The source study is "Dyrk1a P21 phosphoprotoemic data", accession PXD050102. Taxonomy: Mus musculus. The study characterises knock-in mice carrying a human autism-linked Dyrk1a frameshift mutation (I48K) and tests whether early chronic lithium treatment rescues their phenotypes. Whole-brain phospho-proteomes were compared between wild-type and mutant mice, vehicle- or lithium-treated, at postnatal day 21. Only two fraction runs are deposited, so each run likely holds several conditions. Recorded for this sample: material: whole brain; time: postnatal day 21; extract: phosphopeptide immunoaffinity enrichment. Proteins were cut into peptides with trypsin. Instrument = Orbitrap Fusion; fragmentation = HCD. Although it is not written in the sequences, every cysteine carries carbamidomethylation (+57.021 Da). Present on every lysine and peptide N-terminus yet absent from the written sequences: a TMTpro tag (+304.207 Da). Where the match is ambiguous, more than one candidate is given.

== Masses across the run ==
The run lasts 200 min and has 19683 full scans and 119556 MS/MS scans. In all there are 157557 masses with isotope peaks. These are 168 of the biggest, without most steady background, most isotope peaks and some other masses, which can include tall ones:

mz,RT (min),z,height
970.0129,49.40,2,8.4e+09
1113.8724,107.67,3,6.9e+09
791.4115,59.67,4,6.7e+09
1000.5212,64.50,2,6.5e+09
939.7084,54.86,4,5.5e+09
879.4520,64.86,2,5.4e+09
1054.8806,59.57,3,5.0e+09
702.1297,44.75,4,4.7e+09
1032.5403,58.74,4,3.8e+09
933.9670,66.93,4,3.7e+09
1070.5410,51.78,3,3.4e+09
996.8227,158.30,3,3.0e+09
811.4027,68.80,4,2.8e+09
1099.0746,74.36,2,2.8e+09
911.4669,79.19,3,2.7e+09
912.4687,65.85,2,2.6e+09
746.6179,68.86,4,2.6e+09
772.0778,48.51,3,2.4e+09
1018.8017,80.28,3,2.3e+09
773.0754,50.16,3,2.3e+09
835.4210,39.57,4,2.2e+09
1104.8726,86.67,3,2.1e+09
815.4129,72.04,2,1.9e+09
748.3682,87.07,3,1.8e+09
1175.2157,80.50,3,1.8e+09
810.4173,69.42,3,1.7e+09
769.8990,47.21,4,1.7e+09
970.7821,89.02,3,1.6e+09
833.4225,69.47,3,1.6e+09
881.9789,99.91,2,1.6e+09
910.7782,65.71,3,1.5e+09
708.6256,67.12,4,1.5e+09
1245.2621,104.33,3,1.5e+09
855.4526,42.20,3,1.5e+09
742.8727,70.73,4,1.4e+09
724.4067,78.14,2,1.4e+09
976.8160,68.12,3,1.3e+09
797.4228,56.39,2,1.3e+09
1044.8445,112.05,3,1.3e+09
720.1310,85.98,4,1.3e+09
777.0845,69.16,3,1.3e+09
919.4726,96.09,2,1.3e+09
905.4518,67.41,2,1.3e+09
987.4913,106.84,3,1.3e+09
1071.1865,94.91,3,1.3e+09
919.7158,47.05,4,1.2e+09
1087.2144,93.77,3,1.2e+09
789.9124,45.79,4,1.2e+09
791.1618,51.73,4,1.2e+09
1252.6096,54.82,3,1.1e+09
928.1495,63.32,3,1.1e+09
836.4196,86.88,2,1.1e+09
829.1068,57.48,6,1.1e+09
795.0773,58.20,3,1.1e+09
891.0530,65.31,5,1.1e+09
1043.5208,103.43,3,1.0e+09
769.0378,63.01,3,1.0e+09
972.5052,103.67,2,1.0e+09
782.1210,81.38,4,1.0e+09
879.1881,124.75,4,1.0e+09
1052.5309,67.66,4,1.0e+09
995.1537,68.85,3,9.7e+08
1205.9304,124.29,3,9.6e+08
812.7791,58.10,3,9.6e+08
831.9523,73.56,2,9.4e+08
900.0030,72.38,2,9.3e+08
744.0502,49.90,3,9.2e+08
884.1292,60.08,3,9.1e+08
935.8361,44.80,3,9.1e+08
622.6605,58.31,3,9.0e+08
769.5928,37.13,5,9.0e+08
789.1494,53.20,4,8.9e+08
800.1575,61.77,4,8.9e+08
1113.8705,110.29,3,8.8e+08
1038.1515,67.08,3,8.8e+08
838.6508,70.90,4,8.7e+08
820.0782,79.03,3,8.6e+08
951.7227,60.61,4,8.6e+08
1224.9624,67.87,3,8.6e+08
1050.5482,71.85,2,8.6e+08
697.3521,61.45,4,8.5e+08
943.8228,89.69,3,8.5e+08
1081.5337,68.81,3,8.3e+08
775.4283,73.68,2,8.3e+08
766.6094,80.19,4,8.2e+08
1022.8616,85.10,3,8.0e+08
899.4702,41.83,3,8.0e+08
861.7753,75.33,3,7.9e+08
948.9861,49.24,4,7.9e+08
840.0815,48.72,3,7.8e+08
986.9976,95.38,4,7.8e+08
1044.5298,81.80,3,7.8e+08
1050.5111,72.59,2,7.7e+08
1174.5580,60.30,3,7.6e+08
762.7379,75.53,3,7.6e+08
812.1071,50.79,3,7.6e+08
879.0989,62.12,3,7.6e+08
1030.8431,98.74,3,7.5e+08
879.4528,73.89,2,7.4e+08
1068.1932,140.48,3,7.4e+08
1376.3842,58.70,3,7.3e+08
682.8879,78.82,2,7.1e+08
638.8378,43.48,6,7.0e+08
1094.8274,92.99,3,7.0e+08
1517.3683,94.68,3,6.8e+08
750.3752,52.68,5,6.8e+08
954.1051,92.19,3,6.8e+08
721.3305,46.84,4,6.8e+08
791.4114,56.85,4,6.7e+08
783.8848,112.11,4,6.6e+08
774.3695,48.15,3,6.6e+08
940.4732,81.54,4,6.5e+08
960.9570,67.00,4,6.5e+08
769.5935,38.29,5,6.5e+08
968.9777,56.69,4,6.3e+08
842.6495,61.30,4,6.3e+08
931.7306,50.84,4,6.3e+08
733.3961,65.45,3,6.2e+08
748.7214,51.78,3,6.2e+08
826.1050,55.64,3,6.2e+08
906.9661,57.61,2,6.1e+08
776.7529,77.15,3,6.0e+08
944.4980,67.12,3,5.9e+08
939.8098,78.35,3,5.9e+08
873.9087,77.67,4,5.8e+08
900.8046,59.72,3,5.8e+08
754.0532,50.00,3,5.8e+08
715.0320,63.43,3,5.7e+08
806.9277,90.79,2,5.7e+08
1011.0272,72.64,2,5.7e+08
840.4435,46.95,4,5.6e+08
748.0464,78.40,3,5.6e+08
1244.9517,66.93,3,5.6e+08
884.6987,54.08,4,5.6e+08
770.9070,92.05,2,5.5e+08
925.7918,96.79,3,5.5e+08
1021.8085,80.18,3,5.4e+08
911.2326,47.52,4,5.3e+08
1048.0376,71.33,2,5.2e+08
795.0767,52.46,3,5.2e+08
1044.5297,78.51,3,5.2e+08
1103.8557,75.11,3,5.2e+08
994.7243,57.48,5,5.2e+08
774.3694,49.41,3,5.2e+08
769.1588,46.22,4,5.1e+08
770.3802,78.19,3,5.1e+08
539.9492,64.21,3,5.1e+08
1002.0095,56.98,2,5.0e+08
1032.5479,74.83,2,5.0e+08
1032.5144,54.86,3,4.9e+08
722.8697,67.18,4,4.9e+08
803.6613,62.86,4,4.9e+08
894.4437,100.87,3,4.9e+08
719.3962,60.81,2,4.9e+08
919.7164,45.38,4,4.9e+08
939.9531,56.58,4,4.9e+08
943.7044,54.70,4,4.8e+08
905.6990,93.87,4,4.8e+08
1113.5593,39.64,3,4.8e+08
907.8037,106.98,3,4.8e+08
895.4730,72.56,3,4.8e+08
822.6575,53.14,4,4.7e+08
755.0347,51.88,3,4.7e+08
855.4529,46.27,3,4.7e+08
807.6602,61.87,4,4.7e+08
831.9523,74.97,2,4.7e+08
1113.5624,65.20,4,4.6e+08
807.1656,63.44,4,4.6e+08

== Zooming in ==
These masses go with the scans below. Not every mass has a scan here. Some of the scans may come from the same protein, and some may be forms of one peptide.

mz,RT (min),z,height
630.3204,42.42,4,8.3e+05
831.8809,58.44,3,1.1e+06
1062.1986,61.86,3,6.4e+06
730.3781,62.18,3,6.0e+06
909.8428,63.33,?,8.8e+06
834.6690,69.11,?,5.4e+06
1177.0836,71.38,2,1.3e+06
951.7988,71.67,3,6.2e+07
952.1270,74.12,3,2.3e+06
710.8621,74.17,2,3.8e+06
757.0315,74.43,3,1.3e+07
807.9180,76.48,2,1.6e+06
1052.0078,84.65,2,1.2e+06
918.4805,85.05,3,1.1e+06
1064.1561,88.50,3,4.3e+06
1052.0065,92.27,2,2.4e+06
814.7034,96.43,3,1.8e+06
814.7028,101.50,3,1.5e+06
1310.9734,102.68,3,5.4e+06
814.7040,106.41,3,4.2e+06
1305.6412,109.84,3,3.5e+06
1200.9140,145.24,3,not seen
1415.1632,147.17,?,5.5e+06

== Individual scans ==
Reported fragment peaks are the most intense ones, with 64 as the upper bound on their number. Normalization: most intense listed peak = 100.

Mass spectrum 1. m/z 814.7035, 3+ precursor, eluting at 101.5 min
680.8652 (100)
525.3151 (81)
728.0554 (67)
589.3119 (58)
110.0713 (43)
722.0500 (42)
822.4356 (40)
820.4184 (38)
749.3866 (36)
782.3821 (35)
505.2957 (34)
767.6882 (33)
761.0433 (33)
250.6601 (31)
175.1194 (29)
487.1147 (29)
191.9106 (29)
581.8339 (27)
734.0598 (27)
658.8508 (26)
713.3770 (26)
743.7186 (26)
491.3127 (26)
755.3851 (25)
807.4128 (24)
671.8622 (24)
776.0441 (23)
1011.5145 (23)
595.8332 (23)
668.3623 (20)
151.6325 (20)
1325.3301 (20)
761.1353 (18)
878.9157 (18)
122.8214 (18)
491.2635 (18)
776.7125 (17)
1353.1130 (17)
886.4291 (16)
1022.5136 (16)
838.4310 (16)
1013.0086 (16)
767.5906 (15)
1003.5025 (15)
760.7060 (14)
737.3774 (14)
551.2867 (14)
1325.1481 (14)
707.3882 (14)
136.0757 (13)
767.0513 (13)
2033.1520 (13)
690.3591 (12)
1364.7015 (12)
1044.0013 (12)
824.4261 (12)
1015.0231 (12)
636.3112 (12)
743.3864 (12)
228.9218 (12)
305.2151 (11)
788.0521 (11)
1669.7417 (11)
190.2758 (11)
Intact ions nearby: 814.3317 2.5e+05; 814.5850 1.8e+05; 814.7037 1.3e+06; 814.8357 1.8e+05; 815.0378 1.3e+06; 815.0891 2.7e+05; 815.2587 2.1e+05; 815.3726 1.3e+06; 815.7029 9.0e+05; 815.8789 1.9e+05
Candidate peptides:
  MDRPSISVTS[+79.9663]PMS[+79.9663]PGM[+15.9949]LR: 0.75
  MDRPSISVT[+79.9663]SPMS[+79.9663]PGM[+15.9949]LR: 0.10
  something unlisted: 0.15
Positional isomers that this scan does not fully resolve.
Protein: Regulating synaptic membrane exocytosis protein 2 (Rims2, Q9EQZ7)
Interpreted peaks for the leading candidate:
- b10-H3PO4++, 680.8652
- y5-CH4SO, 525.3151
- y5, 589.3119
- y1, 175.1194
- b8++, 595.8332
- y8-H3PO4, 886.4291
- b2, 551.2867
- b3, 707.3882
- b3-NH3, 690.3591
- tag ion, 305.2151

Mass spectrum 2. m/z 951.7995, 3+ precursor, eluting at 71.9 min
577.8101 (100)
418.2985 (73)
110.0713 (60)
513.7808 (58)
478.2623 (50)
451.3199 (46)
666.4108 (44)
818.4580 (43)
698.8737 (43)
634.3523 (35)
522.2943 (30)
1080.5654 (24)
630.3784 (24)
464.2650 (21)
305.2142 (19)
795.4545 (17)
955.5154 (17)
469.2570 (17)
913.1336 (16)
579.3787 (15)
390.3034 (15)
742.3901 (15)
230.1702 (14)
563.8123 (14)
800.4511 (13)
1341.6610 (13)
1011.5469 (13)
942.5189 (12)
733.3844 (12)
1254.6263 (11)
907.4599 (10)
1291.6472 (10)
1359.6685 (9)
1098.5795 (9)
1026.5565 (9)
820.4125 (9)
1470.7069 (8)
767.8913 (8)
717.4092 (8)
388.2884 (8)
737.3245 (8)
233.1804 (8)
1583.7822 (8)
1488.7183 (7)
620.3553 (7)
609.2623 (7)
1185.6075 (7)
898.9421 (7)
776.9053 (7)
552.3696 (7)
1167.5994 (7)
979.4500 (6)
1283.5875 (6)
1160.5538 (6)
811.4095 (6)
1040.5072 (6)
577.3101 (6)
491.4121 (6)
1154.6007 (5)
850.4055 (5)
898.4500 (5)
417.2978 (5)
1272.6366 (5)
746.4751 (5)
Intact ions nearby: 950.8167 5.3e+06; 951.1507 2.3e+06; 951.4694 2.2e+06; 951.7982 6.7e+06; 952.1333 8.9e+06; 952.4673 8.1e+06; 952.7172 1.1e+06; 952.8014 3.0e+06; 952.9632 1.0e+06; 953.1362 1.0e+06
Candidate peptides:
  IPDSTHAQLESSSSS[+79.9663]FESQK: 0.85
  IPDSTHAQLESSSS[+79.9663]SFESQK: 0.05
  IPDSTHAQLESSS[+79.9663]SSFESQK: 0.05
Positional isomers that this scan does not fully resolve.
Protein: Regulating synaptic membrane exocytosis protein 2 (Rims2, Q9EQZ7)
Interpreted peaks for the leading candidate:
- b8++, 577.8101
- b1, 418.2985
- imm H, 110.0713
- b7++, 513.7808
- b6++, 478.2623
- y1, 451.3199
- y3, 666.4108
- b5, 818.4580
- b10++, 698.8737
- b9++, 634.3523
- b3, 630.3784
- tag ion, 305.2142
- y4, 795.4545
- b6, 955.5154
- b6-H2O++, 469.2570
- y2, 579.3787
- a1, 390.3034
- b11++, 742.3901
- b5-H2O, 800.4511
- y6-H3PO4, 1011.5469
- y5, 942.5189
- b11-H2O++, 733.3844
- y10-H3PO4, 1359.6685
- y7-H3PO4, 1098.5795
- b7, 1026.5565
- b13-H2O++, 820.4125
- b4, 717.4092
- y11-H3PO4, 1488.7183
- PDSTHA internal, 609.2623
- y8-H3PO4, 1185.6075
- b12-H2O++, 776.9053
- y8, 1283.5875
- y9-H3PO4, 1272.6366

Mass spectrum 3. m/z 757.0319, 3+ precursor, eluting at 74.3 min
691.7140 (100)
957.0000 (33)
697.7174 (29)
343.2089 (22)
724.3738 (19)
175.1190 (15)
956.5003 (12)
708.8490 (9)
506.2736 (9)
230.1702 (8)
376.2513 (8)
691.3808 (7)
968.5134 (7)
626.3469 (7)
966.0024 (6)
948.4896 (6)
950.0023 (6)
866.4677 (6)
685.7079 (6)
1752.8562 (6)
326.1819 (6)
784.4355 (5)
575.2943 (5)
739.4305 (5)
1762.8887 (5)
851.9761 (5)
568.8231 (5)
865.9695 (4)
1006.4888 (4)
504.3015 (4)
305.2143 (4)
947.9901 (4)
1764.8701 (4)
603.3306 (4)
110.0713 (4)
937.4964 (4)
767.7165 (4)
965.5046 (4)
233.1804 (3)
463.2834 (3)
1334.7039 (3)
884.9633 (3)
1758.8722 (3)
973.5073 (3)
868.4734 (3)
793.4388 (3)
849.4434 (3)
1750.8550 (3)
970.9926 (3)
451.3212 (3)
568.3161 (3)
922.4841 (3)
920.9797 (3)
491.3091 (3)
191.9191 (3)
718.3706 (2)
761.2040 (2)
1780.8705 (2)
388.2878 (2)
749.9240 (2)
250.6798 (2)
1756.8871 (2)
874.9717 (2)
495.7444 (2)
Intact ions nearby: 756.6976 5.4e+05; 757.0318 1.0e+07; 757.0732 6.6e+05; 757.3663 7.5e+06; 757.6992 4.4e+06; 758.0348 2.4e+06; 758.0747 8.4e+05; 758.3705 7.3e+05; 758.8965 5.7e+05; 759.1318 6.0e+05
Candidate peptides:
  ASYLES[+79.9663]EKS[+79.9663]YPAR: 0.99
Protein: Immunoglobulin superfamily containing leucine-rich repeat protein 2 (Islr2, Q5RKR3)
Interpreted peaks:
- y3, 343.2089
- parent-H3PO4+++, 724.3738
- y1, 175.1190
- y4, 506.2736
- b1, 376.2513
- b3, 626.3469
- y3-NH3, 326.1819
- y5-H3PO4, 575.2943
- b4, 739.4305
- y7-H3PO4++, 568.8231
- y6-H3PO4++, 504.3015
- tag ion, 305.2143
- b6-H3PO4, 937.4964
- b2, 463.2834
- b5, 868.4734
- b8-H3PO4++, 749.9240

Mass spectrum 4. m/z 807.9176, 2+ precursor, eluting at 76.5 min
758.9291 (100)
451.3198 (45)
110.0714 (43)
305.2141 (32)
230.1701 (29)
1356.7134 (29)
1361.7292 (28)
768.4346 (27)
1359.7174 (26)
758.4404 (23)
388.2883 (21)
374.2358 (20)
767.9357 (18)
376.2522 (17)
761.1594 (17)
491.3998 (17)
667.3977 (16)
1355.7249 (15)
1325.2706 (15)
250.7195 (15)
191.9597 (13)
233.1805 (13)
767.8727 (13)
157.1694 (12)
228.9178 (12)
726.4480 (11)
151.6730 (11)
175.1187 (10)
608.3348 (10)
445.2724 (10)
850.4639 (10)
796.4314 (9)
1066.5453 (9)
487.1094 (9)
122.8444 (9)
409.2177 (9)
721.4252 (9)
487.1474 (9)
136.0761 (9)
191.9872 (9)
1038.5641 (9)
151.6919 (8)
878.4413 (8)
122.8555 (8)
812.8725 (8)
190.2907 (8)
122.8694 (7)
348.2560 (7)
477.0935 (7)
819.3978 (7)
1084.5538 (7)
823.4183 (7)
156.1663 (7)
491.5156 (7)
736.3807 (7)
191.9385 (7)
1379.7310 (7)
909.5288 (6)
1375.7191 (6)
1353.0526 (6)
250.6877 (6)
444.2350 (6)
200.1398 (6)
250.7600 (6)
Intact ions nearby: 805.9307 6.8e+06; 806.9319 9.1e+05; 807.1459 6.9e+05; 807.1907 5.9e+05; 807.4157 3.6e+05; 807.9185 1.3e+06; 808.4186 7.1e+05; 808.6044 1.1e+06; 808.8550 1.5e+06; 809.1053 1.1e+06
Candidate peptides:
  AS[+79.9663]YLESEK: 0.99
Protein: Immunoglobulin superfamily containing leucine-rich repeat protein 2 (Islr2, Q5RKR3)
Interpreted peaks:
- parent-H3PO4++, 758.9291
- y1, 451.3198
- tag ion, 305.2141
- b1, 376.2522
- y3, 667.3977
- b3-H3PO4, 608.3348
- b2-H3PO4, 445.2724
- b5-H3PO4, 850.4639
- y4, 796.4314
- b7-H3PO4, 1066.5453
- b4-H3PO4, 721.4252
- imm Y, 136.0761
- a1, 348.2560
- b4, 819.3978
- y5, 909.5288

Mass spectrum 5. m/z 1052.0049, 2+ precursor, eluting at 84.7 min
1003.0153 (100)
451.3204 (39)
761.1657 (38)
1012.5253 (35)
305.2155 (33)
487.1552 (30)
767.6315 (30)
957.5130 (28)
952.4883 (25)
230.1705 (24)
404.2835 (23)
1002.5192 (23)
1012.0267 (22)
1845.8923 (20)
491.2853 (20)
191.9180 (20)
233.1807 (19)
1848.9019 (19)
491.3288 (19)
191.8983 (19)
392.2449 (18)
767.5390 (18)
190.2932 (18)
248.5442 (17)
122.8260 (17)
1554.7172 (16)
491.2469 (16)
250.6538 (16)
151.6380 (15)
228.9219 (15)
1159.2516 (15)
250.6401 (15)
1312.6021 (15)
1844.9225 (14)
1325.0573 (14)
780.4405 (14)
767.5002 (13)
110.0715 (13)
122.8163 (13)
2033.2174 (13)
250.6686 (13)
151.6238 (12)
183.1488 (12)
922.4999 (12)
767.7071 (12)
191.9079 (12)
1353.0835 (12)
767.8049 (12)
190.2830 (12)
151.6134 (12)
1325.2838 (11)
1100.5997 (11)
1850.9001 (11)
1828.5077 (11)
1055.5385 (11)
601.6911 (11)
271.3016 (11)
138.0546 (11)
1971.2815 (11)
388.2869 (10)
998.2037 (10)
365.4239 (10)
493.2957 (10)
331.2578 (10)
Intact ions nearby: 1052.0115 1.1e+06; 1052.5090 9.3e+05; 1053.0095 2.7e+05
Candidate peptides:
  STSISGDMCS[+79.9663]LEK: 0.99
Protein: Regulating synaptic membrane exocytosis protein 2 (Rims2, Q9EQZ7)
Interpreted peaks:
- parent-H3PO4++, 1003.0153
- y1, 451.3204
- tag ion, 305.2155
- b7, 952.4883
- b1, 392.2449
- b12-H3PO4, 1554.7172
- b5, 780.4405
- y5-H3PO4, 922.4999
- b2, 493.2957

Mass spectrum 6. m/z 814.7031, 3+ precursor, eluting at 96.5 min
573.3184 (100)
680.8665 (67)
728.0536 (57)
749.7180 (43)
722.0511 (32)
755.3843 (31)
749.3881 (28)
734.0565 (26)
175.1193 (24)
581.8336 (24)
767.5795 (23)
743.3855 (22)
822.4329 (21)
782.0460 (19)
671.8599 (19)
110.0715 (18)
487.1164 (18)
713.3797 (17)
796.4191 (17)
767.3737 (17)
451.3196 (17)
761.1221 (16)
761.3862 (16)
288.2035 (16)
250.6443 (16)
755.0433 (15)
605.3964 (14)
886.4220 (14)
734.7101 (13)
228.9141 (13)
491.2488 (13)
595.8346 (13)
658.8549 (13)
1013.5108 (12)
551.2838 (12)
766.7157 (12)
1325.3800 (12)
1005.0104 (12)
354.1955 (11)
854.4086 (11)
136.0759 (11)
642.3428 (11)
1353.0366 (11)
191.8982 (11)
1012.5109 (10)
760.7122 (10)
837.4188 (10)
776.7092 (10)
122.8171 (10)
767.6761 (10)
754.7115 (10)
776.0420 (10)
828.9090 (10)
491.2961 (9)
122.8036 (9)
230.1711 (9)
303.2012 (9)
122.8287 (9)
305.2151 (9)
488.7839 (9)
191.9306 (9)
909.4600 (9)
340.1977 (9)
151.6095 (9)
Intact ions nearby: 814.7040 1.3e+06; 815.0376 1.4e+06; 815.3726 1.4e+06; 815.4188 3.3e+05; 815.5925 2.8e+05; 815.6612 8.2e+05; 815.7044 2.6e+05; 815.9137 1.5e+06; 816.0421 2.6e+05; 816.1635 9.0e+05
Candidate peptides:
  MDRPSISVTS[+79.9663]PM[+15.9949]S[+79.9663]PGMLR: 0.85
  something unlisted: 0.15
Protein: Regulating synaptic membrane exocytosis protein 2 (Rims2, Q9EQZ7)
Interpreted peaks:
- y5, 573.3184
- b10-H3PO4++, 680.8665
- y1, 175.1193
- parent-H3PO4+++, 782.0460
- y2, 288.2035
- y8-H3PO4, 886.4220
- b8++, 595.8346
- b2, 551.2838
- b3++, 354.1955
- y6-H3PO4, 642.3428
- tag ion, 305.2151

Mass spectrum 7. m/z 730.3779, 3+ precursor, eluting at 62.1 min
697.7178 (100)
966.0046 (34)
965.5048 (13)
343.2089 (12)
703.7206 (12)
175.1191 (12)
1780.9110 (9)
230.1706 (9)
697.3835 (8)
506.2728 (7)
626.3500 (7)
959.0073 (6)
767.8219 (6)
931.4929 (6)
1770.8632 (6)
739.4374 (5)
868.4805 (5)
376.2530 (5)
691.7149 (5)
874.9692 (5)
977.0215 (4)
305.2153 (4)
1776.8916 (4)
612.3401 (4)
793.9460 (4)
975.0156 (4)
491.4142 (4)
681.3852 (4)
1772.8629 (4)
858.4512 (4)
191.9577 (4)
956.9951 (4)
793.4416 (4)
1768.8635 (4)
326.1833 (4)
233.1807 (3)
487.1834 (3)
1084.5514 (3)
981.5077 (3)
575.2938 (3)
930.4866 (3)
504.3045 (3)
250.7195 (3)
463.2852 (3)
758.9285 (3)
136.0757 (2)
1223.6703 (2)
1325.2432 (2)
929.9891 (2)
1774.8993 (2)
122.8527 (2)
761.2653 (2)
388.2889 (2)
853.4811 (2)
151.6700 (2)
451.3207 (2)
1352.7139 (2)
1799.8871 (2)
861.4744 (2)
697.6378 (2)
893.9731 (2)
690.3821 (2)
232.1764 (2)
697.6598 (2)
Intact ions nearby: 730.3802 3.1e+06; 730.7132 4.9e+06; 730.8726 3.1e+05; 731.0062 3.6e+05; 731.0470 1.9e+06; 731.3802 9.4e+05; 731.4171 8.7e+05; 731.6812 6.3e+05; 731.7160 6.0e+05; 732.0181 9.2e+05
Compared with scan 3, this peptide measures about 79.96 Da lighter. Shared peaks include that scan's b1, b2, b3, b4, b5, y1, y3 and y4.
Candidate peptides:
  ASYLESEKS[+79.9663]YPAR: 0.99
Protein: Immunoglobulin superfamily containing leucine-rich repeat protein 2 (Islr2, Q5RKR3)
Interpreted peaks:
- parent-H3PO4+++, 697.7178
- y3, 343.2089
- y1, 175.1191
- y4, 506.2728
- b3, 626.3500
- b12-H3PO4++, 959.0073
- b4, 739.4374
- b5, 868.4805
- b1, 376.2530
- b10-H3PO4++, 874.9692
- tag ion, 305.2153
- y8-H3PO4++, 612.3401
- b9-H3PO4++ isotope, 793.9460
- y12-H3PO4++, 858.4512
- b9-H3PO4++, 793.4416
- y3-NH3, 326.1833
- b7, 1084.5514
- y5-H3PO4, 575.2938
- y6-H3PO4++, 504.3045
- b2, 463.2852
- b8++, 758.9285
- imm Y, 136.0757
- y8-H3PO4, 1223.6703
- y9-H3PO4, 1352.7139

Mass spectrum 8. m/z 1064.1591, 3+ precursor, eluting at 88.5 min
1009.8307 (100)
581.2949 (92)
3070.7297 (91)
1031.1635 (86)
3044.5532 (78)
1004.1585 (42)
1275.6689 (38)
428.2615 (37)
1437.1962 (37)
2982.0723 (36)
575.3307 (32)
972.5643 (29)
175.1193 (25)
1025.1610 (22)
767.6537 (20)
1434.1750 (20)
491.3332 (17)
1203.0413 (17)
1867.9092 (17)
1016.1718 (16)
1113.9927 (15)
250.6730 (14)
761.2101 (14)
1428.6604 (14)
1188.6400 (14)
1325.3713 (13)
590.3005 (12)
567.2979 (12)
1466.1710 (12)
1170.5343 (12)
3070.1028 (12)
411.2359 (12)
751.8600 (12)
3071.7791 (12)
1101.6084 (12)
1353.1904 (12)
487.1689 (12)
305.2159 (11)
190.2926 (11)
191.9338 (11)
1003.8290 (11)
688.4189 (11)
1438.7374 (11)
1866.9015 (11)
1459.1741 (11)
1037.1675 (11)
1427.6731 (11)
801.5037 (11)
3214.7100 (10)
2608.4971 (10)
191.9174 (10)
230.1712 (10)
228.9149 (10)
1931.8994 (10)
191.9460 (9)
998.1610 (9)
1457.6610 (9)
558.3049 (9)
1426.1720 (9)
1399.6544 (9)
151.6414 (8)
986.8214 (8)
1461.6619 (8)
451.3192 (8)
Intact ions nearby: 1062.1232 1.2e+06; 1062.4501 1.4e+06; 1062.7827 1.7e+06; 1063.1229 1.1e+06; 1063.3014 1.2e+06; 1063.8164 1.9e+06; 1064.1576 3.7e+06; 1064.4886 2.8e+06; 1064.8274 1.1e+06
Candidate peptides:
  QASRES[+79.9663]TDGSM[+15.9949]NSYSSEGNLIFPGVR via the M+1 peak: 0.25
  QAS[+79.9663]RESTDGSM[+15.9949]NSYSSEGNLIFPGVR via the M+1 peak: 0.25
  QASREST[+79.9663]DGSM[+15.9949]NSYSSEGNLIFPGVR via the M+1 peak: 0.15
  QASRESTDGS[+79.9663]M[+15.9949]NSYSSEGNLIFPGVR via the M+1 peak: 0.10
  something unlisted: 0.25
Positional isomers that this scan does not fully resolve.
Protein: Regulating synaptic membrane exocytosis protein 2 (Rims2, Q9EQZ7), if the peptide is right
Interpreted peaks for the leading candidate:
- b8-H3PO4++, 581.2949
- parent-H3PO4+++, 1031.1635
- y12, 1275.6689
- y4, 428.2615
- y5, 575.3307
- y9, 972.5643
- y1, 175.1193
- y18-CH4SO isotope, 1867.9092
- y11, 1188.6400
- y4-NH3, 411.2359
- y10, 1101.6084
- tag ion, 305.2159
- y6, 688.4189
- y13, 1438.7374
- y18-CH4SO, 1866.9015
- b25-H3PO4++, 1459.1741
- y7, 801.5037
- y5-NH3, 558.3049

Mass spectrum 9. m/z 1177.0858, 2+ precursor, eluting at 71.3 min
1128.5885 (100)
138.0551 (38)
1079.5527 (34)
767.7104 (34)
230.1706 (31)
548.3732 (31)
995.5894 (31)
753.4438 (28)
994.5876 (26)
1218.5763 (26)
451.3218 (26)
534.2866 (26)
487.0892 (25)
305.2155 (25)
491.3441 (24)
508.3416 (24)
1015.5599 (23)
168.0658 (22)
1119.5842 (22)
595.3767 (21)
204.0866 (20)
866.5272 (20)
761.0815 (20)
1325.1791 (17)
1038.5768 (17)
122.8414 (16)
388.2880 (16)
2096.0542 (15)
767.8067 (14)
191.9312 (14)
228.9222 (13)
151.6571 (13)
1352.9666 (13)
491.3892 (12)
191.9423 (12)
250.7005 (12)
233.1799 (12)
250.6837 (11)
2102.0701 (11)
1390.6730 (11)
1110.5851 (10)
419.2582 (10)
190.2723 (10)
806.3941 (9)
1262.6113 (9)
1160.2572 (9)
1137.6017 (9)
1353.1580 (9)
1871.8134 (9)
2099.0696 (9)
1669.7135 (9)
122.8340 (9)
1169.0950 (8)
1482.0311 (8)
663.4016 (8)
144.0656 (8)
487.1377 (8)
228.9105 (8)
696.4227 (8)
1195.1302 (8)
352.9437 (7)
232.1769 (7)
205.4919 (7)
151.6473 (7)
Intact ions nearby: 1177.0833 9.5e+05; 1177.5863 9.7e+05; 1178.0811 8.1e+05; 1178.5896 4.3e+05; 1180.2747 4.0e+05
Candidate peptides:
  NDGSQS[+79.9663]DTAVGALGTSGK: 0.80
  NDGSQSDT[+79.9663]AVGALGTSGK: 0.15
  NDGS[+79.9663]QSDTAVGALGTSGK: 0.05
Positional isomers that this scan does not fully resolve.
Protein: Regulating synaptic membrane exocytosis protein 2 (Rims2, Q9EQZ7)
Interpreted peaks for the leading candidate:
- y8 isotope, 995.5894
- y5, 753.4438
- y8, 994.5876
- y1, 451.3218
- b2, 534.2866
- tag ion, 305.2155
- y2, 508.3416
- y3, 595.3767
- y6, 866.5272
- b1, 419.2582
- b5, 806.3941
- y4, 696.4227

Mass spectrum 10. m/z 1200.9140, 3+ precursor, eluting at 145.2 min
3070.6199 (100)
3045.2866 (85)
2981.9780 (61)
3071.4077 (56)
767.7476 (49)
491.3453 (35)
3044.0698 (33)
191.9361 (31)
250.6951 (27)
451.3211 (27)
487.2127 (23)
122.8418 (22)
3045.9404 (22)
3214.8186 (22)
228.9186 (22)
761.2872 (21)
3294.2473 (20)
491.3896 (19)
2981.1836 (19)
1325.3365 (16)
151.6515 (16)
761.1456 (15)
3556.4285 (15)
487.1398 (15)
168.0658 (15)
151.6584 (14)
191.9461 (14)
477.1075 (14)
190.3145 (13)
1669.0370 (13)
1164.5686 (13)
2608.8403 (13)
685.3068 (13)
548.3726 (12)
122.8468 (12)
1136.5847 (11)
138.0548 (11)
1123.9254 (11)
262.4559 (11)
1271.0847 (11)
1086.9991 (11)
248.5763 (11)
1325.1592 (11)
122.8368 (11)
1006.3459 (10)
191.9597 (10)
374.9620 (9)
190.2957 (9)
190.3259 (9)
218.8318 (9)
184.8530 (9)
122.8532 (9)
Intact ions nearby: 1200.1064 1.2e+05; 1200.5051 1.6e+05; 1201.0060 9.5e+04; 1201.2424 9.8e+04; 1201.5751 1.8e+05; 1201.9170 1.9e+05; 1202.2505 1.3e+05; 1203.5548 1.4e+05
Candidate peptides: no reliable match

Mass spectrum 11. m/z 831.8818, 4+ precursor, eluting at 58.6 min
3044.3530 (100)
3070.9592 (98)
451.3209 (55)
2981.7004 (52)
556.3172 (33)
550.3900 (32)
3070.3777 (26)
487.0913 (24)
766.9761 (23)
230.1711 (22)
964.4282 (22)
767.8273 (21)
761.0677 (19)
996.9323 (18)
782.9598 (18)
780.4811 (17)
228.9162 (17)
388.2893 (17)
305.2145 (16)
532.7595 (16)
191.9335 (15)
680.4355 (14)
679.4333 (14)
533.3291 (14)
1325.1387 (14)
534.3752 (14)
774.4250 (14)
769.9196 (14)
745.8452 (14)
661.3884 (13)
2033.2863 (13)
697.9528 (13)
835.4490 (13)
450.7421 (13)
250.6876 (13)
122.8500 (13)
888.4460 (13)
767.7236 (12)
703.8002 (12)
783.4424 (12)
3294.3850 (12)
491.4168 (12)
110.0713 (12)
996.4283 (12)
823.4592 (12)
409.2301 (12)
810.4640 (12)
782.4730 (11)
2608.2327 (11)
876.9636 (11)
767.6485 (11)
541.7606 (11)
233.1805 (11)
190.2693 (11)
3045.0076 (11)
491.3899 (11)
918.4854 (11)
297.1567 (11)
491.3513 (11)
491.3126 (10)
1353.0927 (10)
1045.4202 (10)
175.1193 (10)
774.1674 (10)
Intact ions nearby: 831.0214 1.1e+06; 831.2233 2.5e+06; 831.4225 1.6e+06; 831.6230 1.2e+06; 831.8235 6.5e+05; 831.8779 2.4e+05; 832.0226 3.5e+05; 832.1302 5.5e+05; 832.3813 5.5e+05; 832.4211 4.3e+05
Candidate peptides:
  DLQSSTLSVPEQVM[+15.9949]SSNHCS[+79.9663]PSGSPHR: 0.25
  DLQSSTLSVPEQVM[+15.9949]SSNHCSPSGS[+79.9663]PHR: 0.20
  DLQSSTLSVPEQVM[+15.9949]SSNHCSPS[+79.9663]GSPHR: 0.05
  something unlisted: 0.50
Positional isomers that this scan does not fully resolve.
Protein: Regulating synaptic membrane exocytosis protein 2 (Rims2, Q9EQZ7), if the peptide is right
Interpreted peaks for the leading candidate:
- y18-H3PO4++ isotope, 996.9323
- tag ion, 305.2145
- b2, 533.3291
- b3, 661.3884
- b5, 835.4490
- imm H, 110.0713
- y18-H3PO4++, 996.4283
- y3, 409.2301
- b6-H2O, 918.4854
- y18++, 1045.4202
- y1, 175.1193

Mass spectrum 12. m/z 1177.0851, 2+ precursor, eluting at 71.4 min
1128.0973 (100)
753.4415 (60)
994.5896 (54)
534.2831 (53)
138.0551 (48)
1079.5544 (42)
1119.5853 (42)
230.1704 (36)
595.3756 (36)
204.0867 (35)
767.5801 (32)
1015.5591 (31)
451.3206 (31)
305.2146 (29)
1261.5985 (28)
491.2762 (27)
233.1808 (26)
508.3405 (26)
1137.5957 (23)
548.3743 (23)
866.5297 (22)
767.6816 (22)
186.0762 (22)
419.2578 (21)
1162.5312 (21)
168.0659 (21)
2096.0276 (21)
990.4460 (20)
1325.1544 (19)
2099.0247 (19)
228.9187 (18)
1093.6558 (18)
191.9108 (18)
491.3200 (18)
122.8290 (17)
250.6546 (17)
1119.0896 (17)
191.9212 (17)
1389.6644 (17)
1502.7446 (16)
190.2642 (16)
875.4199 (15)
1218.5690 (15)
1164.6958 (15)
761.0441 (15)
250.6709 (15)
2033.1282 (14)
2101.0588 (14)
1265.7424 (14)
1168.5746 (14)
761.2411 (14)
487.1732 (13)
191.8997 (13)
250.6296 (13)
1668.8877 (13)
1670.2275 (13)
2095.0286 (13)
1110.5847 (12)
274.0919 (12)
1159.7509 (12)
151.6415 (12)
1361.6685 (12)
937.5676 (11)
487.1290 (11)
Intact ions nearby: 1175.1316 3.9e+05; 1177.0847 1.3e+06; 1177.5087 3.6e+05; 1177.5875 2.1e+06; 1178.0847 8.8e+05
Candidate peptides:
  NDGS[+79.9663]QSDTAVGALGTSGK: 0.65
  NDGSQS[+79.9663]DTAVGALGTSGK: 0.30
Positional isomers that this scan does not fully resolve.
Protein: Regulating synaptic membrane exocytosis protein 2 (Rims2, Q9EQZ7)
Interpreted peaks for the leading candidate:
- parent-H3PO4++, 1128.0973
- y5, 753.4415
- y8, 994.5896
- b2, 534.2831
- y3, 595.3756
- y1, 451.3206
- tag ion, 305.2146
- b10-H3PO4, 1261.5985
- y2, 508.3405
- y6, 866.5297
- b1, 419.2578
- b9-H3PO4, 1162.5312
- b7-H3PO4, 990.4460
- y9, 1093.6558
- y2-NH3, 491.3200
- b12-H3PO4, 1389.6644
- b13-H3PO4, 1502.7446
- b6-H3PO4, 875.4199
- y10, 1164.6958
- y11, 1265.7424
- parent-NH3++, 1168.5746
- y7, 937.5676

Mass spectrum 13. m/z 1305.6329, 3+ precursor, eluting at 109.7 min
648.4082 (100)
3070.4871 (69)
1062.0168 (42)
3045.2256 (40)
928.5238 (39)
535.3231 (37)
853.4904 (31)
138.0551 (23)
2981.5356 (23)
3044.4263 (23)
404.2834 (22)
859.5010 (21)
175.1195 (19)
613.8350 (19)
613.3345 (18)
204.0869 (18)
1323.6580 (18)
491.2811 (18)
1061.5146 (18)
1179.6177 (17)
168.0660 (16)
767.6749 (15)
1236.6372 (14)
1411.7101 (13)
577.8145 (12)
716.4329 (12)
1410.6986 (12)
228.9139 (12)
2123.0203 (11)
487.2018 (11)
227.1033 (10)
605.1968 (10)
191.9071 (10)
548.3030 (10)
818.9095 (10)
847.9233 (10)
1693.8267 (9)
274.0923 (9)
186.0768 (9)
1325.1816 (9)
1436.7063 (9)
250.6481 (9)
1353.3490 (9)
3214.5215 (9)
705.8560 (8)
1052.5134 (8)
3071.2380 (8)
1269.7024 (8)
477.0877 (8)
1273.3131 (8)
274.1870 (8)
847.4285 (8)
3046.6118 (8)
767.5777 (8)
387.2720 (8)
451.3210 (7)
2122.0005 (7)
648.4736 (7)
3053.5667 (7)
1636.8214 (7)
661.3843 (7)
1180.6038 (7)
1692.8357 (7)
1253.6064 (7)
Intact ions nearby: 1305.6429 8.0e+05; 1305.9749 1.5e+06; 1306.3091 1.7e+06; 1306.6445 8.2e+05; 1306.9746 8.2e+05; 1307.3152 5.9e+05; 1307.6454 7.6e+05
Candidate peptides:
  VMLPNS[+79.9663]PEALGQATPGTSSGPGASSGPGGDHSELIVR: 0.90
Protein: Elongation factor 1-delta (Eef1d, Q91VK2)
Interpreted peaks:
- b3, 648.4082
- y23++ isotope, 1062.0168
- b6-H3PO4, 928.5238
- b2, 535.3231
- y7, 853.4904
- b30-H2O, 3044.4263
- b1, 404.2834
- b5, 859.5010
- y1, 175.1195
- y23++, 1061.5146
- y11, 1179.6177
- y12, 1236.6372
- y14 isotope, 1411.7101
- y6, 716.4329
- y14, 1410.6986
- y23 isotope, 2123.0203
- PE internal, 227.1033
- PNS[+79.9663]PE internal, 605.1968
- b13 isotope, 1693.8267
- b10, 1436.7063
- y14++, 705.8560
- y23-H2O++, 1052.5134
- y2, 274.1870
- y3, 387.2720
- y23, 2122.0005
- b13, 1692.8357

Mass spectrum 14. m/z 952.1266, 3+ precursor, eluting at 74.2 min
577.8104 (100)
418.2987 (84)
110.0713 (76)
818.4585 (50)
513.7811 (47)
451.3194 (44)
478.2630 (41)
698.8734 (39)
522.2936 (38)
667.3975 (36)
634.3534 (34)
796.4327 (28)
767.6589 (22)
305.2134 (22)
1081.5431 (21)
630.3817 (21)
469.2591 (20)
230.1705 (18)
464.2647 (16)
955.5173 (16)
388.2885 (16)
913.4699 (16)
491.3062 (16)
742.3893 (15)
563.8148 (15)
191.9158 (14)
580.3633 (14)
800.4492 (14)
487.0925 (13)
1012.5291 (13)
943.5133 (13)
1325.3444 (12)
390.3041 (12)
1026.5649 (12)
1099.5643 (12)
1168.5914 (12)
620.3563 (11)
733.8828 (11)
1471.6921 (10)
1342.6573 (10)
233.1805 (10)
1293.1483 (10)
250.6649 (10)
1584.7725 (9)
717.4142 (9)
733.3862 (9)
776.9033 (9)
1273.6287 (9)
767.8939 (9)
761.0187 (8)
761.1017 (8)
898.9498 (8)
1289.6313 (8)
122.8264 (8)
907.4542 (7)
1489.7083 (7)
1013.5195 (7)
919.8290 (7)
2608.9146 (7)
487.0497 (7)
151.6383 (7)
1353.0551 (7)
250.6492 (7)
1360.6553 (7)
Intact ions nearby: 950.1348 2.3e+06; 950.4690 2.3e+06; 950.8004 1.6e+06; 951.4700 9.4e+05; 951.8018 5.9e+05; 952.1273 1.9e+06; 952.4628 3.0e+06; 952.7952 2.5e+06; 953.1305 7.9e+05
Against scan 2, this peptide measures about 0.98 Da heavier. Recurring here: that scan's b6, b6++, b7++, b8++, b9++, b10++, b11++ and y1. Moved by the same mass: scan 2's y2 to 580.3633, y3 to 667.3975, y4 to 796.4327, y5 to 943.5133.
Candidate peptides:
  IPDSTHAQLESSSS[+79.9663]SFESQ[+0.9840]K: 0.90
Protein: Regulating synaptic membrane exocytosis protein 2 (Rims2, Q9EQZ7)
Interpreted peaks:
- b8++, 577.8104
- b1, 418.2987
- imm H, 110.0713
- b5, 818.4585
- b7++, 513.7811
- y1, 451.3194
- b6++, 478.2630
- b10++, 698.8734
- y3, 667.3975
- b9++, 634.3534
- y4, 796.4327
- tag ion, 305.2134
- b3, 630.3817
- b6-H2O++, 469.2591
- b6, 955.5173
- b11++, 742.3893
- y2, 580.3633
- b5-H2O, 800.4492
- y6-H2O, 1012.5291
- y5, 943.5133
- a1, 390.3041
- y7-H3PO4, 1099.5643
- b11-NH3++, 733.8828
- b4, 717.4142
- b11-H2O++, 733.3862
- b12-H2O++, 776.9033
- y9-H3PO4, 1273.6287
- b15-H3PO4++, 907.4542
- y11-H3PO4, 1489.7083
- y6-NH3, 1013.5195
- y10-H3PO4, 1360.6553

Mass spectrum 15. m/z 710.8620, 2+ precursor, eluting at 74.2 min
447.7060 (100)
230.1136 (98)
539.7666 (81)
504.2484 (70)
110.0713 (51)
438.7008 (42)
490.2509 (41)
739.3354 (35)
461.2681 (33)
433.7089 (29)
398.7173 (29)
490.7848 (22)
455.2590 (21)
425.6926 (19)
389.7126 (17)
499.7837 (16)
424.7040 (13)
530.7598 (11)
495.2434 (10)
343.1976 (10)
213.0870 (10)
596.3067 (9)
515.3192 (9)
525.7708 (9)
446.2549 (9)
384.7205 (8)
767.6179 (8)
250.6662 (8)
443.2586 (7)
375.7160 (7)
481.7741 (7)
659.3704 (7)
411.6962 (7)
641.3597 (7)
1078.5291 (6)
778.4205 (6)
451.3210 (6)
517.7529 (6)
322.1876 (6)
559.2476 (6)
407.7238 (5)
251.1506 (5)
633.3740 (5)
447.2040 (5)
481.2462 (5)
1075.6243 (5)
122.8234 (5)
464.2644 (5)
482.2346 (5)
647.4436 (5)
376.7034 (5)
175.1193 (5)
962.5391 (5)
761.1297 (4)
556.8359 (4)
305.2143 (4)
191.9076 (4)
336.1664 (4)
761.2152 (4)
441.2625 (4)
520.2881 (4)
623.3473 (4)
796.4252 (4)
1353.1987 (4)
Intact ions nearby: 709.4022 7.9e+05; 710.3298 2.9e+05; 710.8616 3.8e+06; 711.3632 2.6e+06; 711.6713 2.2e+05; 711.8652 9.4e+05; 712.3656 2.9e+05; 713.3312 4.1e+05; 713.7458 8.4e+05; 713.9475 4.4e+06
Candidate peptides:
  SS[+79.9663]PTHLALPN: 0.60
  S[+79.9663]SPTHLALPN: 0.40
Positional isomers that this scan does not fully resolve.
Protein: Probable E3 ubiquitin-protein ligase HECTD2 (Hectd2, Q8CDU6)
Interpreted peaks for the leading candidate:
- b5++, 447.7060
- y2, 230.1136
- b7++, 539.7666
- b6++, 504.2484
- imm H, 110.0713
- b5-H2O++, 438.7008
- b4-H2O, 739.3354
- b2-H3PO4, 461.2681
- b5-H3PO4++, 398.7173
- b6-H3PO4++, 455.2590
- b7-H2O++, 530.7598
- b6-H2O++, 495.2434
- y3, 343.1976
- y2-NH3, 213.0870
- b8++, 596.3067
- b4-H3PO4, 659.3704
- b7, 1078.5291
- HLA internal, 322.1876
- b2, 559.2476
- HL internal, 251.1506
- PTHLAL internal, 633.3740
- tag ion, 305.2143
- PTH internal, 336.1664
- PTHLA internal, 520.2881
- b5-H3PO4, 796.4252

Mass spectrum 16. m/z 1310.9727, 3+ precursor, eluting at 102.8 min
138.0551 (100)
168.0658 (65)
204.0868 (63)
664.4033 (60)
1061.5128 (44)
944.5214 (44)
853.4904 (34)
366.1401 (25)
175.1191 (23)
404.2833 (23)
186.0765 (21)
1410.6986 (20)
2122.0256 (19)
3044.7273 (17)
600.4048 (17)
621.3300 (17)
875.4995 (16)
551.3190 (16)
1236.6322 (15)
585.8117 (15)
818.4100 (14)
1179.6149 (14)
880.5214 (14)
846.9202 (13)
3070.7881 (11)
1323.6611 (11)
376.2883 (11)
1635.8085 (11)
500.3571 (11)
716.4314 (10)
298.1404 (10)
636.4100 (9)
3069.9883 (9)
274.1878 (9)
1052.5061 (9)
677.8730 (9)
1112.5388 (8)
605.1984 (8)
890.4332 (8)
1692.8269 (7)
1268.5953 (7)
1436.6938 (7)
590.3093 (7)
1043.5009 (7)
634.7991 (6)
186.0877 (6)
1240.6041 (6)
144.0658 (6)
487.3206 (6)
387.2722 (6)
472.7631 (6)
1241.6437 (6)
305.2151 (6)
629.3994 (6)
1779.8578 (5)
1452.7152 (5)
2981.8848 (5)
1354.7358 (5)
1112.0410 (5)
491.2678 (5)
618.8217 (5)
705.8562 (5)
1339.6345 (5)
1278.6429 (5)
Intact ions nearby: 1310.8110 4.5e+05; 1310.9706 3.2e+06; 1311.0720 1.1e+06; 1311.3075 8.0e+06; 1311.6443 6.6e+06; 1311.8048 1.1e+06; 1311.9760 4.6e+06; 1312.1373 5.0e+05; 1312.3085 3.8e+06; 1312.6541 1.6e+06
Against scan 13, this peptide measures about 16.02 Da heavier. Shared peaks include that scan's y6, y7, y11, y12, y14, y14++, y23 and y23++. Moved by the same mass: scan 13's b10 to 1452.7152.
Candidate peptides:
  VM[+15.9949]LPNS[+79.9663]PEALGQATPGTSSGPGASSGPGGDHSELIVR: 0.99
Protein: Elongation factor 1-delta (Eef1d, Q91VK2)
Interpreted peaks:
- b3, 664.4033
- y23++, 1061.5128
- b6-H3PO4, 944.5214
- y7, 853.4904
- y1, 175.1191
- b1, 404.2833
- y14, 1410.6986
- y23, 2122.0256
- b3-CH4SO, 600.4048
- b5, 875.4995
- b2, 551.3190
- y12, 1236.6322
- y17++, 818.4100
- y11, 1179.6149
- y18++, 846.9202
- y13, 1323.6611
- a1, 376.2883
- y17, 1635.8085
- y4, 500.3571
- y6, 716.4314
- PEA internal, 298.1404
- a3, 636.4100
- y2, 274.1878
- y23-H2O++, 1052.5061
- y24++ isotope, 1112.5388
- PNS[+79.9663]PE internal, 605.1984
- y19++, 890.4332
- y18, 1692.8269
- b8, 1268.5953
- y31-NH3++, 1436.6938
- y11++, 590.3093
- GQ internal, 186.0877
- a8, 1240.6041
- b2-CH4SO, 487.3206
- y3, 387.2722
- b9-H3PO4, 1241.6437
- tag ion, 305.2151
- y5, 629.3994
- y19, 1779.8578
- b10, 1452.7152
- b10-H3PO4, 1354.7358
- y24++, 1112.0410
- y12++, 618.8217
- y14++, 705.8562
- b9, 1339.6345

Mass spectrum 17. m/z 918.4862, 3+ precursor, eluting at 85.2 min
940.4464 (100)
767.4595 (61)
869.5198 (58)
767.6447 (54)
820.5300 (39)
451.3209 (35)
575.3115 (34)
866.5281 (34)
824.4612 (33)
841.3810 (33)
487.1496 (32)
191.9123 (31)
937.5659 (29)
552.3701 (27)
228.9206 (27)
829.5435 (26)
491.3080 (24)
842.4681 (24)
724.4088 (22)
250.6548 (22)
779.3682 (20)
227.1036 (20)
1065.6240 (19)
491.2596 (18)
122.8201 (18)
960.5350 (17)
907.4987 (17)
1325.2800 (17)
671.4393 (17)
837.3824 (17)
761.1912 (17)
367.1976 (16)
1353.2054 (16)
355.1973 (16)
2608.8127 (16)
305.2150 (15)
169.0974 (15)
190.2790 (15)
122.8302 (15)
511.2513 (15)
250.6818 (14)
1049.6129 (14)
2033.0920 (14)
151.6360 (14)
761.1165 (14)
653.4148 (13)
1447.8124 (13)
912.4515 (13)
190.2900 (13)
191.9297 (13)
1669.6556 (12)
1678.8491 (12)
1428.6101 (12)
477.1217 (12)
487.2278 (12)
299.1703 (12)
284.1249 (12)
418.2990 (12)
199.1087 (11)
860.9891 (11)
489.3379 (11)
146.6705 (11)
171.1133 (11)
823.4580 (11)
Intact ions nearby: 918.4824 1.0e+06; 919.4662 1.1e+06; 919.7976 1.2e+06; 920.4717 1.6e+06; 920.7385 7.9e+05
Candidate peptides:
  NSS[+79.9663]PAVPAPTPEGVQAVNTTK: 0.80
  NS[+79.9663]SPAVPAPTPEGVQAVNTTK: 0.15
Positional isomers that this scan does not fully resolve.
Protein: Treacle protein (Tcof1, O08784)
Interpreted peaks for the leading candidate:
- b6, 940.4464
- y4, 767.4595
- y1, 451.3209
- b3-H3PO4, 575.3115
- y5, 866.5281
- b5, 841.3810
- y6, 937.5659
- y2, 552.3701
- b6-H3PO4, 842.4681
- y11++, 724.4088
- y7, 1065.6240
- y15++, 907.4987
- PAPT internal, 367.1976
- tag ion, 305.2150
- PEGVQ internal, 511.2513
- y3, 653.4148
- y11, 1447.8124
- a6, 912.4515
- VQA internal, 299.1703
- PEG internal, 284.1249
- y13++, 823.4580

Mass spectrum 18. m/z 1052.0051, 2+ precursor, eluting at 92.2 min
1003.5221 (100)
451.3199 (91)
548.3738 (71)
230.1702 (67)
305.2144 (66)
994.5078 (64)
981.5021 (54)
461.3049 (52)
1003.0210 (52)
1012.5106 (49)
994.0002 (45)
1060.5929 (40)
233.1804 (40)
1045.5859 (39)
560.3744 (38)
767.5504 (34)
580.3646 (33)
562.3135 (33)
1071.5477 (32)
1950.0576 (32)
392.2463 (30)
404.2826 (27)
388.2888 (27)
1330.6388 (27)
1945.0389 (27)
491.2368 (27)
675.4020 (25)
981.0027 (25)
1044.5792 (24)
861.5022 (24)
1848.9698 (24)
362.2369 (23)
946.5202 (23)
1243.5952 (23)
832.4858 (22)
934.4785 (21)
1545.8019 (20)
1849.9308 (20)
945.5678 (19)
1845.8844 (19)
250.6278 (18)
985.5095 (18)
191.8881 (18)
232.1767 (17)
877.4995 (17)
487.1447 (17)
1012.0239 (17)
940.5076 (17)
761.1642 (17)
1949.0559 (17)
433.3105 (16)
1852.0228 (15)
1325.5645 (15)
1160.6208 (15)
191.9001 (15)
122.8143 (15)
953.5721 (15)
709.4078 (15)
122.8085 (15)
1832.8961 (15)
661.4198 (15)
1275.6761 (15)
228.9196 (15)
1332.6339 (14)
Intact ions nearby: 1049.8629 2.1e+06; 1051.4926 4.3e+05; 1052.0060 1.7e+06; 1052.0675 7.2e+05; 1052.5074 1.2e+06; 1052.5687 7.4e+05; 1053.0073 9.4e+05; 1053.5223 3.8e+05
Candidate peptides:
  STS[+79.9663]ISGDMCSLEK: 0.70
  ST[+79.9663]SISGDMCSLEK: 0.25
Positional isomers that this scan does not fully resolve.
Protein: Regulating synaptic membrane exocytosis protein 2 (Rims2, Q9EQZ7)
Interpreted peaks for the leading candidate:
- parent-H3PO4++ isotope, 1003.5221
- y1, 451.3199
- tag ion, 305.2144
- parent-H3PO4++, 1003.0210
- y2, 580.3646
- b3-H3PO4, 562.3135
- y6, 1071.5477
- b1, 392.2463
- y9, 1330.6388
- b4-H3PO4, 675.4020
- y8, 1243.5952
- b7-H3PO4, 934.4785
- y5, 940.5076
- y1-H2O, 433.3105

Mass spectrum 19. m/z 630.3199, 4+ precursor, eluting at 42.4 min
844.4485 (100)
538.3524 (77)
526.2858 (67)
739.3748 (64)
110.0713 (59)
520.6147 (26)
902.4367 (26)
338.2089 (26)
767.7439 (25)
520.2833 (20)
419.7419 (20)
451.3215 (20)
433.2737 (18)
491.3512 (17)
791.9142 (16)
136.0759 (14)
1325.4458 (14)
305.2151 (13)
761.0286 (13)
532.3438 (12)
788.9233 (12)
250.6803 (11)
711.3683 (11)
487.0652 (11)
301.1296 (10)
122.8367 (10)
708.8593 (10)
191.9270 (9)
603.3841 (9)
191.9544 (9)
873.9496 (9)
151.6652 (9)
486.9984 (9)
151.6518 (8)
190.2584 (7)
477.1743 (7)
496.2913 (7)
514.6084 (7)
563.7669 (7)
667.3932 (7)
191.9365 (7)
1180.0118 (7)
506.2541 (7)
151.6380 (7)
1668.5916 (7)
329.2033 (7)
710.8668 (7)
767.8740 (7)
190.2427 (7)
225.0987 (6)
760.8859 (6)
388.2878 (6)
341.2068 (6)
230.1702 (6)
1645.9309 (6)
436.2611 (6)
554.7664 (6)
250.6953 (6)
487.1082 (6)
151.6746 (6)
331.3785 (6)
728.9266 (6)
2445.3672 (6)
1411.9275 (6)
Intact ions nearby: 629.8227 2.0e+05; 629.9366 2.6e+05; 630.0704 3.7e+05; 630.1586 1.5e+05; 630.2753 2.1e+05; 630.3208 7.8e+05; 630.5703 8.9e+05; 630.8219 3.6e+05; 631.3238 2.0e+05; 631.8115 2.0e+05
Candidate peptides:
  QVAGS[+79.9663]DPRLEQDYHSK: 0.99
Protein: Regulating synaptic membrane exocytosis protein 2 (Rims2, Q9EQZ7)
Interpreted peaks:
- b6-H3PO4, 844.4485
- y2, 538.3524
- y10+++, 526.2858
- PRLEQD internal, 739.3748
- imm H, 110.0713
- y3++, 338.2089
- y4++, 419.7419
- y1, 451.3215
- b1, 433.2737
- b12-H3PO4++, 791.9142
- imm Y, 136.0759
- tag ion, 305.2151
- b2, 532.3438
- y10++, 788.9233
- YH internal, 301.1296
- b3, 603.3841
- PRLE internal, 496.2913
- y3-H2O++, 329.2033
- HS internal, 225.0987

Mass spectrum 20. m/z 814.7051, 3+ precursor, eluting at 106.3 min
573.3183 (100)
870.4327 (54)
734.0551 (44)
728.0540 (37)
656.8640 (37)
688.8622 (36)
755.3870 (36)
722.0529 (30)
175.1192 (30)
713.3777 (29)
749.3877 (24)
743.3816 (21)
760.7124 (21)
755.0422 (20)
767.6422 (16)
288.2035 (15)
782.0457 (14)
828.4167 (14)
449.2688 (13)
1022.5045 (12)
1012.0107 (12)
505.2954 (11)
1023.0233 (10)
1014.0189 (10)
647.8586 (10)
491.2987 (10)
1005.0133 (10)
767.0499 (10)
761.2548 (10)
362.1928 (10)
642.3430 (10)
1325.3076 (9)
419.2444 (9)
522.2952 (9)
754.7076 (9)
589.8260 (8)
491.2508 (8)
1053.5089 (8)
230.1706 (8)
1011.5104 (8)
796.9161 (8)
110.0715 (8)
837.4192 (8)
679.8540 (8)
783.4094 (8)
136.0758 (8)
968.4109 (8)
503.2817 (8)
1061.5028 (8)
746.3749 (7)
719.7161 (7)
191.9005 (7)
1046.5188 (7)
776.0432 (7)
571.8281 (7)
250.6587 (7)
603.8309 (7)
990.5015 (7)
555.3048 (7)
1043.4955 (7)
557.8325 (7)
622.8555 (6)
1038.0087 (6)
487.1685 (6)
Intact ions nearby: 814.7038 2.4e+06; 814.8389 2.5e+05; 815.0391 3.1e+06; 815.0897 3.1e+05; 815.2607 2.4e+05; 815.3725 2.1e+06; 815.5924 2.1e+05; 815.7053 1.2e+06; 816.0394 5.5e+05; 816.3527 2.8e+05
Same precursor as scan 6, but 10 min later. A modification may sit on another residue here, which would move the fragments between the two sites. Shared peaks include scan 6's y1, y2 and y5.
Candidate peptides:
  M[+15.9949]DRPSISVTS[+79.9663]PMS[+79.9663]PGMLR: 0.85
  something unlisted: 0.15
Protein: Regulating synaptic membrane exocytosis protein 2 (Rims2, Q9EQZ7)
Interpreted peaks:
- y5, 573.3183
- y8-H3PO4, 870.4327
- b10-H3PO4++, 688.8622
- y1, 175.1192
- y2, 288.2035
- parent-H3PO4+++, 782.0457
- b3++, 362.1928
- y6-H3PO4, 642.3430
- y3, 419.2444
- y8, 968.4109
- b2-CH4SO, 503.2817
- b8++, 603.8309

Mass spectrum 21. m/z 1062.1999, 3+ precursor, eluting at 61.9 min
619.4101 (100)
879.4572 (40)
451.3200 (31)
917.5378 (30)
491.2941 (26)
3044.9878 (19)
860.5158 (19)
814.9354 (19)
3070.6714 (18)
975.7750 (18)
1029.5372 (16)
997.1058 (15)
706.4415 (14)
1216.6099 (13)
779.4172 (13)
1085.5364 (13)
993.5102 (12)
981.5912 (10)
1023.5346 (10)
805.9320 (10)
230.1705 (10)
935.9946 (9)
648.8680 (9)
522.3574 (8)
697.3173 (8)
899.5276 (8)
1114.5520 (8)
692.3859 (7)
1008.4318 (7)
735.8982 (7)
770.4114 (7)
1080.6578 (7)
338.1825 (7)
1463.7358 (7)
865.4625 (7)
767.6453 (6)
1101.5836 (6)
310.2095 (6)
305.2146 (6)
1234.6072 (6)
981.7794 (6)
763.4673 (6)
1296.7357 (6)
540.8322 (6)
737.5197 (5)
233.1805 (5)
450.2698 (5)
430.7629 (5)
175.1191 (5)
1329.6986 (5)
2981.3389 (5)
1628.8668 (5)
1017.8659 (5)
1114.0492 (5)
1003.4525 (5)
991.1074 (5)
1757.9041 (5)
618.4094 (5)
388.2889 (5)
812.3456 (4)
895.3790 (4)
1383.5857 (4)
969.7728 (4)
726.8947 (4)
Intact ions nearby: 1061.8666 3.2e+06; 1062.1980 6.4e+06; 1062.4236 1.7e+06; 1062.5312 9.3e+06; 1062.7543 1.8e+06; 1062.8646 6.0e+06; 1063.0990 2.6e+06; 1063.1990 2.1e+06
Candidate peptides:
  KEDVSESSSAELDS[+79.9663]DGPGSPAK: 0.99
Protein: Treacle protein (Tcof1, O08784)
Interpreted peaks:
- y3, 619.4101
- b11++, 879.4572
- y1, 451.3200
- y7, 917.5378
- b3++, 491.2941
- y6, 860.5158
- b10++, 814.9354
- parent-H3PO4+++, 1029.5372
- y4, 706.4415
- y10-H3PO4, 1216.6099
- b9++, 779.4172
- b15-H3PO4++, 1085.5364
- b13++, 993.5102
- b3, 981.5912
- b10-H2O++, 805.9320
- b12++, 935.9946
- b6++, 648.8680
- y2, 522.3574
- y7-H2O, 899.5276
- b16-H3PO4++ isotope, 1114.5520
- b7++, 692.3859
- b8++, 735.8982
- b9-H2O++, 770.4114
- b4, 1080.6578
- y9-H3PO4, 1101.5836
- y3++, 310.2095
- tag ion, 305.2146
- b19-H3PO4++, 1234.6072
- y5, 763.4673
- b6, 1296.7357
- b4++, 540.8322
- b1, 737.5197
- y7-H2O++, 450.2698
- y6++, 430.7629
- y11-H3PO4, 1329.6986
- b10, 1628.8668
- b16-H3PO4++, 1114.0492
- b11, 1757.9041
- b8-H2O++, 726.8947

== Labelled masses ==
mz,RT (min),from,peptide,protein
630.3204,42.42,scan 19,QVAGS[+79.9663]DPRLEQDYHSK,Rims2
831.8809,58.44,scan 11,DLQSSTLSVPEQVM[+15.9949]SSNHCS[+79.9663]PSGSPHR (only a guess),"Rims2, if the peptide is right"
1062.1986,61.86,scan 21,KEDVSESSSAELDS[+79.9663]DGPGSPAK,Tcof1
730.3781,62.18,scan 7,ASYLESEKS[+79.9663]YPAR,Islr2
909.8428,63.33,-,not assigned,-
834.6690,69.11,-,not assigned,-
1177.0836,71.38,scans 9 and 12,NDGSQS[+79.9663]DTAVGALGTSGK (site uncertain),Rims2
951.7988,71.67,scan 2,IPDSTHAQLESSSSS[+79.9663]FESQK (site uncertain),Rims2
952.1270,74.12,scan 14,IPDSTHAQLESSSS[+79.9663]SFESQ[+0.9840]K,Rims2
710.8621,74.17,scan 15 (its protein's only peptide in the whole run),SS[+79.9663]PTHLALPN (site uncertain),Hectd2 (rests on one peptide)
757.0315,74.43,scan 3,ASYLES[+79.9663]EKS[+79.9663]YPAR,Islr2
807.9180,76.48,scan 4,AS[+79.9663]YLESEK,Islr2
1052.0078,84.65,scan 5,STSISGDMCS[+79.9663]LEK,Rims2
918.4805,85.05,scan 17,NSS[+79.9663]PAVPAPTPEGVQAVNTTK (site uncertain),Tcof1
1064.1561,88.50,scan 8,QASRES[+79.9663]TDGSM[+15.9949]NSYSSEGNLIFPGVR via the M+1 peak (only a guess),"Rims2, if the peptide is right"
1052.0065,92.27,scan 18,STS[+79.9663]ISGDMCSLEK (site uncertain),Rims2
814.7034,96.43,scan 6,MDRPSISVTS[+79.9663]PM[+15.9949]S[+79.9663]PGMLR,Rims2
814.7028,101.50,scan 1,MDRPSISVTS[+79.9663]PMS[+79.9663]PGM[+15.9949]LR (site uncertain),Rims2
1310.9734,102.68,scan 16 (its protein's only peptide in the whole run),VM[+15.9949]LPNS[+79.9663]PEALGQATPGTSSGPGASSGPGGDHSELIVR,Eef1d (rests on one peptide)
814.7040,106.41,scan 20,M[+15.9949]DRPSISVTS[+79.9663]PMS[+79.9663]PGMLR,Rims2
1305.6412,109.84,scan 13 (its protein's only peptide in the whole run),VMLPNS[+79.9663]PEALGQATPGTSSGPGASSGPGGDHSELIVR,Eef1d (rests on one peptide)
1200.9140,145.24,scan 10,not assigned,-
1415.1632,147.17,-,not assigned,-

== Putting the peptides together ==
- Scans 1, 2, 5, 6, 9, 12, 14, 18, 19 and 20: 5 peptides of Regulating synaptic membrane exocytosis protein 2 (Rims2, Q9EQZ7). These scans cover residues 771-808, 1139-1154 and 1233-1263 of its 1530 residues. Scans 8 and 11 may belong here too.
- Scans 3, 4 and 7: 2 peptides of Immunoglobulin superfamily containing leucine-rich repeat protein 2 (Islr2, Q5RKR3). These scans cover residues 649-661 of its 745 residues.
- Scans 17 and 21: 2 peptides of Treacle protein (Tcof1, O08784). These scans cover residues 481-502 and 851-871 of its 1320 residues.